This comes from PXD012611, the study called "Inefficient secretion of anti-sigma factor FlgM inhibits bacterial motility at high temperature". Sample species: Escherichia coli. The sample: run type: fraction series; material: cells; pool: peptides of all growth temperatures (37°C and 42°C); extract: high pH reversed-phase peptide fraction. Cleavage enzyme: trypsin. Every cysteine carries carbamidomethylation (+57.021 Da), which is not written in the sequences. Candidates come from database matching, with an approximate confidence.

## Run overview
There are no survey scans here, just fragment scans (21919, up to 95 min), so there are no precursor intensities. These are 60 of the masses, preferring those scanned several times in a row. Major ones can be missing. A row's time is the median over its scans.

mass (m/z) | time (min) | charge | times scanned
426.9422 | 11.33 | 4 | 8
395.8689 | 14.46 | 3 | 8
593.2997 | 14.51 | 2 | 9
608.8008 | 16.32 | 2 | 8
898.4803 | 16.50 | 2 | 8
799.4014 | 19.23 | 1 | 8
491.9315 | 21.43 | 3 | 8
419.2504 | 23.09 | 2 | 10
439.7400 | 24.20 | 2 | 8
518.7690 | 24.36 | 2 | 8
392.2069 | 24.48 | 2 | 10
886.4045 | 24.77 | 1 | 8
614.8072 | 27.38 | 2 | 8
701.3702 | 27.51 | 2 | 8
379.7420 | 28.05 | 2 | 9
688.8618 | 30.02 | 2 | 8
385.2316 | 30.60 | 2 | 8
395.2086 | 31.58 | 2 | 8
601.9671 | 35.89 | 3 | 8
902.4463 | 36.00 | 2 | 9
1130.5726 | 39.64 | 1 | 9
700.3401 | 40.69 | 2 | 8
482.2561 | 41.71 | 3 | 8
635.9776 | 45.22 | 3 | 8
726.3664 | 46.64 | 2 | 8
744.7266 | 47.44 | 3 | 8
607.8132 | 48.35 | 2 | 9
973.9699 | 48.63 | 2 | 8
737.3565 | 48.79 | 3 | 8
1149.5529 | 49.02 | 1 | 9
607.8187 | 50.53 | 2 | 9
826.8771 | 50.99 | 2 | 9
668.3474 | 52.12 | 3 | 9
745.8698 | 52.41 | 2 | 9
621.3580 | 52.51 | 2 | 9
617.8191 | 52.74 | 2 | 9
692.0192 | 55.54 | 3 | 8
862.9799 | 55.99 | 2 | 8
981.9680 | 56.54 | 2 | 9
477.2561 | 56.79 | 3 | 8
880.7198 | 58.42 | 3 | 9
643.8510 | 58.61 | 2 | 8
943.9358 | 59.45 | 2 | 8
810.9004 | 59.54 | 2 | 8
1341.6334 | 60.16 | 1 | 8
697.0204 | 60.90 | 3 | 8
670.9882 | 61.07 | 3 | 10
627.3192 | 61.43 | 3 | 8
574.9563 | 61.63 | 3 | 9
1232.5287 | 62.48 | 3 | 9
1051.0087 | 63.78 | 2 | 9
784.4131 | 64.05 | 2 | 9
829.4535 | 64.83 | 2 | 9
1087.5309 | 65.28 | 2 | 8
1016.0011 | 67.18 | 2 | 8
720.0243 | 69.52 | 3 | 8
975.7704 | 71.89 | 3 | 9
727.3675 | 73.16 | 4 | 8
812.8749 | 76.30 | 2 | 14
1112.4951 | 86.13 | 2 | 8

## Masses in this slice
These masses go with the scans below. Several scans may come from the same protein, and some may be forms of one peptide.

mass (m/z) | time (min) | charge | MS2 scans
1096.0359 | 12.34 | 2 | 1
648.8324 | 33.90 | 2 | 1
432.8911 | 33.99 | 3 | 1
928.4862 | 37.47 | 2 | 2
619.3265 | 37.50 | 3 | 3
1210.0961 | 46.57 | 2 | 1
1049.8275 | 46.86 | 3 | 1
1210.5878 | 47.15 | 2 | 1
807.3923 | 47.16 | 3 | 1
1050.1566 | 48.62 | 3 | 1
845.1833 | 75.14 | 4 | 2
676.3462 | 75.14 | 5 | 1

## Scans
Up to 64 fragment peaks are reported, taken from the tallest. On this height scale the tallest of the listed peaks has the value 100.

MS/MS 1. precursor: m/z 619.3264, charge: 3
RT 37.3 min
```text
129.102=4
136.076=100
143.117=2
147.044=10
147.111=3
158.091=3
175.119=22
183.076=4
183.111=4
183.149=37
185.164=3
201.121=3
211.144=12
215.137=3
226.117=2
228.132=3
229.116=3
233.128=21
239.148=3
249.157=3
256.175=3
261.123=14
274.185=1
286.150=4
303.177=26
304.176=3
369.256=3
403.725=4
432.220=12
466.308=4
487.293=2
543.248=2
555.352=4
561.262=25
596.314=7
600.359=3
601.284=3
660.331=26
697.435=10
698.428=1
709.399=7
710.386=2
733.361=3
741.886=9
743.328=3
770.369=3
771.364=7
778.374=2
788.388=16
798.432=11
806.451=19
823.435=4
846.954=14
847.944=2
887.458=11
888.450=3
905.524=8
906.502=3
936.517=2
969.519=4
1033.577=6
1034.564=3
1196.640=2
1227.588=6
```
ID: YPIVRPQDVQVEEQR
Assignment confidence: high
Protein: Ribonuclease E (rne, P21513)
Assignments:
* 136.076 = immonium Y
* 158.091 = y1-NH3
* 175.119 = y1
* 183.149 = int. PI-CO
* 201.121 = int. VE-CO
* 211.144 = int. PI
* 226.117 = int. PQ
* 228.132 = int. VQ
* 229.116 = int. VE
* 233.128 = a2
* 256.175 = int. VR
* 261.123 = b2
* 286.150 = y2-NH3
* 303.177 = y2
* 432.220 = y3
* 543.248 = y4-H2O
* 561.262 = y4
* 660.331 = y5
* 709.399 = b6-NH3
* 741.886 = y12++
* 771.364 = y6-NH3
* 788.388 = y6
* 798.432 = y13++
* 846.954 = y14++
* 887.458 = y7
* 969.519 = b8
* 1196.640 = b10
* 1227.588 = y10

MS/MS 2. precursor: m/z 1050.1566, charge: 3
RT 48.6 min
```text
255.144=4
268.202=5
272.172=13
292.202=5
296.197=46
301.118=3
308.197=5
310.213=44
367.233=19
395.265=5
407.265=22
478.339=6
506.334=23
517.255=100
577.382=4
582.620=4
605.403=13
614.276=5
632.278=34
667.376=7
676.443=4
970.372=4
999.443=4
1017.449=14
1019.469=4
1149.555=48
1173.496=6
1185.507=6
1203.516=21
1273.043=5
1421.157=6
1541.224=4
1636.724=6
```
ID: VPLPVVAQTAPEQQEENN[Deamidated]ADNRDN[Deamidated]GGMPR
Assignment confidence: medium
Next best: VPLPVVAQTAPEQQEEN[Deamidated]NADNRDN[Deamidated]GGMPR (very low)
Too few site-determining ions to place the modification firmly.
Protein: Ribonuclease E (rne, P21513), if the peptide is right
Assignments for the leading candidate:
* 255.144 = y2-NH3
* 272.172 = y2
* 292.202 = b3-H2O
* 296.197 = int. PVV
* 308.197 = int. PLP
* 310.213 = b3
* 367.233 = int. PVVA
* 407.265 = b4
* 478.339 = a5
* 506.334 = b5
* 517.255 = y5
* 605.403 = b6
* 632.278 = y6
* 676.443 = b7
* 999.443 = y9-H2O
* 1017.449 = y9
* 1185.507 = y11-H2O
* 1203.516 = y11

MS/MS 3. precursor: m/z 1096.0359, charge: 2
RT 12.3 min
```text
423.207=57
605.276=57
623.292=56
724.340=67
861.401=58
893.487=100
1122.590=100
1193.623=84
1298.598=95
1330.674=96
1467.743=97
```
ID: GAAGGHTATHHASAAPARPQPVE
Assignment confidence: fairly high
Protein: Ribonuclease E (rne, P21513)
Assignments:
* 605.276 = b8-H2O
* 623.292 = b8
* 724.340 = b9
* 861.401 = b10
* 893.487 = y8
* 1122.590 = y11
* 1193.623 = y12
* 1298.598 = b15
* 1330.674 = y13
* 1467.743 = y14

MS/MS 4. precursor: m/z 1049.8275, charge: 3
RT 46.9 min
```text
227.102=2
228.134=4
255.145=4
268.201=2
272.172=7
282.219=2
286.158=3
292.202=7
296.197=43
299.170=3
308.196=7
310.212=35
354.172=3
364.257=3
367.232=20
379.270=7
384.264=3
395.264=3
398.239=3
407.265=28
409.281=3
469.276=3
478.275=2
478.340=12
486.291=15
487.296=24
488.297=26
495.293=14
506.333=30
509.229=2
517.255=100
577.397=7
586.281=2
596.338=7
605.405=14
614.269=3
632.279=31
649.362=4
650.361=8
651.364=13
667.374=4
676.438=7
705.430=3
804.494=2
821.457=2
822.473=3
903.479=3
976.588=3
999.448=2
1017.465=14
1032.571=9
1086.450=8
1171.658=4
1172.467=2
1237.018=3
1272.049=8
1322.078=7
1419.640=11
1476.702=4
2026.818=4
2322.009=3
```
ID: VPLPVVAQTAPEQQEENNADNRDN[Deamidated]GGMPR
Assignment confidence: fairly high
Protein: Ribonuclease E (rne, P21513)
Assignments:
* 227.102 = int. PE
* 255.145 = y2-NH3
* 272.172 = y2
* 282.219 = a3
* 292.202 = b3-H2O
* 296.197 = int. PVV
* 299.170 = int. VAQ
* 308.196 = int. PLP
* 310.212 = b3
* 367.232 = int. PVVA
* 379.270 = a4
* 398.239 = int. VVAQ
* 407.265 = b4
* 409.281 = int. LPVV
* 478.340 = a5
* 495.293 = int. PVVAQ
* 506.333 = b5
* 509.229 = y9++
* 517.255 = y5
* 596.338 = int. PVVAQT
* 605.405 = b6
* 632.279 = y6
* 676.438 = b7
* 804.494 = b8
* 976.588 = b10
* 999.448 = y9-H2O
* 1017.465 = y9
* 1086.450 = y19++
* 1272.049 = y23++
* 1419.640 = y26++

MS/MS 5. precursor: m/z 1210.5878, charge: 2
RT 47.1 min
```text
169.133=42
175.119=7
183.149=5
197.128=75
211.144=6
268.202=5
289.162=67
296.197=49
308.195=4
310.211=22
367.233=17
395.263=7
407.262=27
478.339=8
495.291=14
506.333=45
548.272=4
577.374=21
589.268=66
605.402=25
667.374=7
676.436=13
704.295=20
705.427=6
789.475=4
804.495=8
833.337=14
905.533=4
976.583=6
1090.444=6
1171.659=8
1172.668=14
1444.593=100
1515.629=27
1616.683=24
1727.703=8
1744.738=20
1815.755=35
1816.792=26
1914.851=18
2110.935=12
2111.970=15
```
Compared with scan 4, the neutral mass is about 727.30 Da lighter. Recurring here: scan 4's b3, b4, b5, b6, b7, b8 and b10.
ID: VPLPVVAQTAPEQQEEN[Deamidated]NADNR
Assignment confidence: fairly high
Protein: Ribonuclease E (rne, P21513)
Assignments:
* 169.133 = a2
* 175.119 = y1
* 183.149 = int. PL-CO
* 197.128 = b2
* 211.144 = int. PL
* 289.162 = y2
* 296.197 = int. PVV
* 308.195 = int. PLP
* 310.211 = b3
* 367.233 = int. PVVA
* 407.262 = b4
* 478.339 = a5
* 495.291 = int. PVVAQ
* 506.333 = b5
* 577.374 = int. PLPVVA
* 589.268 = y5
* 605.402 = b6
* 676.436 = b7
* 704.295 = y6
* 804.495 = b8
* 833.337 = y7
* 905.533 = b9
* 976.583 = b10
* 1090.444 = y9
* 1444.593 = y12
* 1515.629 = y13
* 1616.683 = y14
* 1727.703 = y15-NH3
* 1744.738 = y15
* 1815.755 = y16
* 1914.851 = y17
* 2110.935 = y19

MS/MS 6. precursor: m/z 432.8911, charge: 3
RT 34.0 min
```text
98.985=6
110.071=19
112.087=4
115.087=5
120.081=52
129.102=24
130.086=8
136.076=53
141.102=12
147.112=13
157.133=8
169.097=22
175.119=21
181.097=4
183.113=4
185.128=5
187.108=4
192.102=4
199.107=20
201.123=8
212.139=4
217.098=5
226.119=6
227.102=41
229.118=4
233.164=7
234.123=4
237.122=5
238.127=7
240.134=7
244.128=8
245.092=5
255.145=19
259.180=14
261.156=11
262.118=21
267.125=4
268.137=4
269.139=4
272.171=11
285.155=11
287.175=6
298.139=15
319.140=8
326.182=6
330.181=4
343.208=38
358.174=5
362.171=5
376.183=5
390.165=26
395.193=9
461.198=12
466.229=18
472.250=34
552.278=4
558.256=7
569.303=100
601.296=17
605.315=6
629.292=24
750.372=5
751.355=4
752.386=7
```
ID: APAPEYVPEAPR
Assignment confidence: high
Protein: Ribonuclease E (rne, P21513)
Assignments:
* 112.087 = immonium R-NH3
* 136.076 = immonium Y
* 141.102 = a2
* 169.097 = b2
* 175.119 = y1
* 199.107 = int. PE-CO
* 212.139 = a3
* 227.102 = int. PE
* 240.134 = b3
* 255.145 = y2-NH3
* 272.171 = y2
* 285.155 = y5++
* 298.139 = int. APE
* 326.182 = y3-NH3
* 343.208 = y3
* 390.165 = int. PEY
* 395.193 = int. PAPE
* 466.229 = b5
* 472.250 = y4
* 552.278 = y5-NH3
* 558.256 = int. PAPEY
* 569.303 = y5
* 601.296 = a6
* 629.292 = b6

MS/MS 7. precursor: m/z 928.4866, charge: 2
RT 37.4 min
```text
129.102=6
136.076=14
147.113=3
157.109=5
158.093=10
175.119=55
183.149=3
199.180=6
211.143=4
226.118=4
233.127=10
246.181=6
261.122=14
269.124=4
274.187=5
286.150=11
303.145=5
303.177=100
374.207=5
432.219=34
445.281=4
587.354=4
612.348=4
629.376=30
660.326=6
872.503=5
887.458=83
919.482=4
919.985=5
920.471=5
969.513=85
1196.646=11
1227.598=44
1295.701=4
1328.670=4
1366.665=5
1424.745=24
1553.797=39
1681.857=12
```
The same neutral mass as scan 1, in a different charge state and at about the same time. Recurring here: scan 1's b8, b10, y1, y2, y3, y5, y7 and y10.
ID: YPIVRPQDVQVEEQR
Assignment confidence: high
Protein: Ribonuclease E (rne, P21513)
Assignments:
* 136.076 = immonium Y
* 157.109 = y1-H2O
* 158.093 = y1-NH3
* 175.119 = y1
* 183.149 = int. PI-CO
* 211.143 = int. PI
* 226.118 = int. PQ
* 233.127 = a2
* 261.122 = b2
* 286.150 = y2-NH3
* 303.177 = y2
* 374.207 = b3
* 432.219 = y3
* 612.348 = b5-NH3
* 629.376 = b5
* 660.326 = y5
* 887.458 = y7
* 919.482 = prec-H2O++
* 919.985 = prec-NH3++
* 969.513 = b8
* 1196.646 = b10
* 1227.598 = y10
* 1295.701 = b11
* 1366.665 = y11-NH3
* 1424.745 = b12
* 1553.797 = b13
* 1681.857 = b14

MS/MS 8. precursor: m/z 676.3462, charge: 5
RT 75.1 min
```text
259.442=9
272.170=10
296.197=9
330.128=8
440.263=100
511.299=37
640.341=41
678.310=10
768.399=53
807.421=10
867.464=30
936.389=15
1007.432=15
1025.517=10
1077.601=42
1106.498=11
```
ID: YEQSVAEEAVVAPVVEETVAAEPIVQEAPAPR
Assignment confidence: fairly high
Protein: Ribonuclease E (rne, P21513)
Assignments:
* 272.170 = y2
* 296.197 = int. PVV
* 330.128 = int. AEE
* 440.263 = y4
* 511.299 = y5
* 640.341 = y6
* 678.310 = b6
* 768.399 = y7
* 867.464 = y8
* 936.389 = b8
* 1007.432 = b9
* 1077.601 = y10
* 1106.498 = b10

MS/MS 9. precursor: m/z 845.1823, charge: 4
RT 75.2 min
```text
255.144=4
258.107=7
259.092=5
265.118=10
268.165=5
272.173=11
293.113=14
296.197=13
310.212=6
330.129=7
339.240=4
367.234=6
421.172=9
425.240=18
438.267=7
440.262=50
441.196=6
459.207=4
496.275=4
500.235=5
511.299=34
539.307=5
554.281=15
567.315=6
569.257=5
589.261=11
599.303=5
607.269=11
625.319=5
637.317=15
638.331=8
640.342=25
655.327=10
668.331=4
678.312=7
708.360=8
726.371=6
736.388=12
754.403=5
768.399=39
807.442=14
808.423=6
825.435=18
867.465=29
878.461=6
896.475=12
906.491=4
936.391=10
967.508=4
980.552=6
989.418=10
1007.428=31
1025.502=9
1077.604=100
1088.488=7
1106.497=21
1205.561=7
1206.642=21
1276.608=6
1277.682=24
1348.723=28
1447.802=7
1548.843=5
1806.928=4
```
Same neutral mass as scan 8, in a different charge state and at about the same time. The peaks in common include scan 8's b10, y2, y4, y5, y6, y7, y8 and y10.
ID: YEQSVAEEAVVAPVVEETVAAEPIVQEAPAPR
Assignment confidence: high
Protein: Ribonuclease E (rne, P21513)
Assignments:
* 255.144 = y2-NH3
* 258.107 = int. EQ
* 259.092 = int. EE
* 265.118 = a2
* 268.165 = int. VAP
* 272.173 = y2
* 293.113 = b2
* 296.197 = int. PVV
* 310.212 = int. PIV
* 330.129 = int. AEE
* 367.234 = int. VVAP
* 421.172 = b3
* 425.240 = y8-H2O++
* 438.267 = int. PIVQ
* 440.262 = y4
* 459.207 = int. VEET
* 511.299 = y5
* 539.307 = y10++
* 554.281 = int. PVVEE
* 567.315 = int. PIVQE
* 589.261 = b5-H2O
* 607.269 = b5
* 640.342 = y6
* 655.327 = int. PVVEET
* 678.312 = b6
* 768.399 = y7
* 867.465 = y8
* 936.391 = b8
* 980.552 = y9
* 989.418 = b9-H2O
* 1007.428 = b9
* 1077.604 = y10
* 1088.488 = b10-H2O
* 1106.497 = b10
* 1205.561 = b11
* 1206.642 = y11
* 1276.608 = b12
* 1277.682 = y12
* 1348.723 = y13
* 1447.802 = y14
* 1548.843 = y15
* 1806.928 = y17

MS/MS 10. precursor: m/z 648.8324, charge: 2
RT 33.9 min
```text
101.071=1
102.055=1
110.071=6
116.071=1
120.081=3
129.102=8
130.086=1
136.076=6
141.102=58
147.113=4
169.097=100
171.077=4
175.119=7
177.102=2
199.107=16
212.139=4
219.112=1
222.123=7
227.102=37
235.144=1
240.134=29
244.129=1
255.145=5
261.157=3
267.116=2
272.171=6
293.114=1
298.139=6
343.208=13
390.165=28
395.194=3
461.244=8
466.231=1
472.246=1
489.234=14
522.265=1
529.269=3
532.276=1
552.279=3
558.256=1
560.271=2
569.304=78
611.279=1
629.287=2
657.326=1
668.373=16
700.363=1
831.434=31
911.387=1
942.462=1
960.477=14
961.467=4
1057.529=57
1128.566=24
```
The same neutral mass as scan 6, at another charge and at about the same time. Shared peaks include that scan's b3, b5, b6, y1, y2, y3, y4 and y5.
ID: APAPEYVPEAPR
Assignment confidence: high
Protein: Ribonuclease E (rne, P21513)
Assignments:
* 102.055 = immonium E
* 136.076 = immonium Y
* 141.102 = a2
* 169.097 = b2
* 175.119 = y1
* 199.107 = int. PE-CO
* 212.139 = a3
* 222.123 = b3-H2O
* 227.102 = int. PE
* 240.134 = b3
* 255.145 = y2-NH3
* 272.171 = y2
* 293.114 = int. EY
* 298.139 = int. APE
* 343.208 = y3
* 390.165 = int. PEY
* 395.194 = int. PAPE
* 466.231 = b5
* 472.246 = y4
* 489.234 = int. PEYV
* 529.269 = y9++
* 552.279 = y5-NH3
* 558.256 = int. PAPEY
* 569.304 = y5
* 611.279 = b6-H2O
* 629.287 = b6
* 657.326 = int. PAPEYV
* 668.373 = y6
* 831.434 = y7
* 942.462 = y8-H2O
* 960.477 = y8
* 1057.529 = y9
* 1128.566 = y10

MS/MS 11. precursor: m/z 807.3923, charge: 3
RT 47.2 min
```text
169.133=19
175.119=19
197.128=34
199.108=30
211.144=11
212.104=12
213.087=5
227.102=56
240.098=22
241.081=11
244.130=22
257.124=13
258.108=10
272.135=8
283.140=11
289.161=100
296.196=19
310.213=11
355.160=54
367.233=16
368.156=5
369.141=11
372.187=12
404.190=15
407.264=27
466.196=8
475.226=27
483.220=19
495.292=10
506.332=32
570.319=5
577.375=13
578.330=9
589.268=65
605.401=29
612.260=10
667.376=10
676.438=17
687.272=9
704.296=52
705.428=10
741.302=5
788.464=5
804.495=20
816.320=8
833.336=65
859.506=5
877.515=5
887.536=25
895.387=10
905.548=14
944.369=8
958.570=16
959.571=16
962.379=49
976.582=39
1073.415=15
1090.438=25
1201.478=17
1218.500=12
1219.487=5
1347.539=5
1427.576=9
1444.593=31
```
Same neutral mass as scan 5, in a different charge state and at about the same time. The peaks in common include scan 5's b10, y1, y2, y5, y6, y7, y9 and y12.
ID: VPLPVVAQTAPEQQEEN[Deamidated]NADNR
Assignment confidence: fairly high
Protein: Ribonuclease E (rne, P21513)
Assignments:
* 169.133 = a2
* 175.119 = y1
* 197.128 = b2
* 199.108 = int. PE-CO
* 211.144 = int. PL
* 227.102 = int. PE
* 240.098 = int. EQ-H2O
* 257.124 = int. QQ
* 258.108 = int. EQ
* 272.135 = y2-NH3
* 289.161 = y2
* 296.196 = int. PVV
* 310.213 = b3
* 355.160 = int. PEQ
* 367.233 = int. PVVA
* 372.187 = int. AQTA
* 404.190 = y3
* 407.264 = b4
* 475.226 = y4
* 483.220 = int. PEQQ
* 495.292 = int. PVVAQ
* 506.332 = b5
* 589.268 = y5
* 605.401 = b6
* 612.260 = int. PEQQE
* 676.438 = b7
* 687.272 = y6-NH3
* 704.296 = y6
* 741.302 = int. PEQQEE
* 804.495 = b8
* 833.336 = y7
* 887.536 = b9-H2O
* 905.548 = b9
* 944.369 = y8-H2O
* 958.570 = b10-H2O
* 959.571 = b10-H2O iso1
* 962.379 = y8
* 976.582 = b10
* 1073.415 = y9-NH3
* 1090.438 = y9
* 1201.478 = y10-NH3
* 1218.500 = y10
* 1347.539 = y11
* 1427.576 = y12-NH3
* 1444.593 = y12

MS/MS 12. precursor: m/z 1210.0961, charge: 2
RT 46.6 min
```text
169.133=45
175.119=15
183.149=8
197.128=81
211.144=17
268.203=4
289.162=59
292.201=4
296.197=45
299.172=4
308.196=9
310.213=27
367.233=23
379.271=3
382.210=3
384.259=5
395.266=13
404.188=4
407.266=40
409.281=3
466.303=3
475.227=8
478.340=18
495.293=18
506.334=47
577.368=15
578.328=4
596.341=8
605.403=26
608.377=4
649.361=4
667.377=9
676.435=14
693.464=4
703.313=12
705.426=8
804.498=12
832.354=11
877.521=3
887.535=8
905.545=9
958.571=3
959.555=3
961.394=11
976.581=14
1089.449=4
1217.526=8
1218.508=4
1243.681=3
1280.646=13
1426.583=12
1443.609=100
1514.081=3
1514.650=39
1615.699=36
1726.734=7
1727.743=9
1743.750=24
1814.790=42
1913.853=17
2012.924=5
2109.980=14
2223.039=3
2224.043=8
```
Against scan 11, the neutral mass is about 0.98 Da lighter. Recurring here: scan 11's b7, b8, b9, b10, y1, y2, y3 and y4. Moved by the same mass: that scan's y6 to 703.313, y7 to 832.354, y8 to 961.394, y9 to 1089.449, y12 to 1443.609.
ID: VPLPVVAQTAPEQQEENNADNR
Assignment confidence: high
Protein: Ribonuclease E (rne, P21513)
Assignments:
* 169.133 = a2
* 175.119 = y1
* 183.149 = int. PL-CO
* 197.128 = b2
* 211.144 = int. PL
* 289.162 = y2
* 292.201 = b3-H2O
* 296.197 = int. PVV
* 299.172 = int. VAQ
* 308.196 = int. PLP
* 310.213 = b3
* 367.233 = int. PVVA
* 379.271 = a4
* 404.188 = y3
* 407.266 = b4
* 409.281 = int. LPVV
* 475.227 = y4
* 478.340 = a5
* 495.293 = int. PVVAQ
* 506.334 = b5
* 577.368 = int. PLPVVA
* 596.341 = int. PVVAQT
* 605.403 = b6
* 676.435 = b7
* 703.313 = y6
* 804.498 = b8
* 832.354 = y7
* 887.535 = b9-H2O
* 905.545 = b9
* 958.571 = b10-H2O
* 959.555 = b10-NH3
* 961.394 = y8
* 976.581 = b10
* 1089.449 = y9
* 1426.583 = y12-NH3
* 1443.609 = y12
* 1514.650 = y13
* 1615.699 = y14
* 1726.734 = y15-NH3
* 1727.743 = y15-NH3 iso1
* 1743.750 = y15
* 1814.790 = y16
* 1913.853 = y17
* 2012.924 = y18
* 2109.980 = y19

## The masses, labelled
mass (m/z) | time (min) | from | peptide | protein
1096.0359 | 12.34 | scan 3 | GAAGGHTATHHASAAPARPQPVE | rne
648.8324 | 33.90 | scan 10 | APAPEYVPEAPR | rne
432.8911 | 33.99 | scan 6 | APAPEYVPEAPR | rne
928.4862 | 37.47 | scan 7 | YPIVRPQDVQVEEQR | rne
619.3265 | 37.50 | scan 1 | YPIVRPQDVQVEEQR | rne
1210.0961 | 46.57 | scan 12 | VPLPVVAQTAPEQQEENNADNR | rne
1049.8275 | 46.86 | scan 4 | VPLPVVAQTAPEQQEENNADNRDN[Deamidated]GGMPR | rne
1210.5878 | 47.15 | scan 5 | VPLPVVAQTAPEQQEEN[Deamidated]NADNR | rne
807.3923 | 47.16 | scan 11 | VPLPVVAQTAPEQQEEN[Deamidated]NADNR | rne
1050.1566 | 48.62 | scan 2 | VPLPVVAQTAPEQQEENN[Deamidated]ADNRDN[Deamidated]GGMPR (uncertain) | rne, if the peptide is right
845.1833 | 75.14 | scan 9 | YEQSVAEEAVVAPVVEETVAAEPIVQEAPAPR | rne
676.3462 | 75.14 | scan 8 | YEQSVAEEAVVAPVVEETVAAEPIVQEAPAPR | rne

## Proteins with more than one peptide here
- Scans 1, 3, 4, 5, 6, 7, 8, 9, 10, 11 and 12: 6 peptides of Ribonuclease E (rne, P21513). These scans cover residues 731-762, 768-796, 846-860, 1013-1024 and 1039-1061 of its 1061 residues. Scan 2 may belong here too.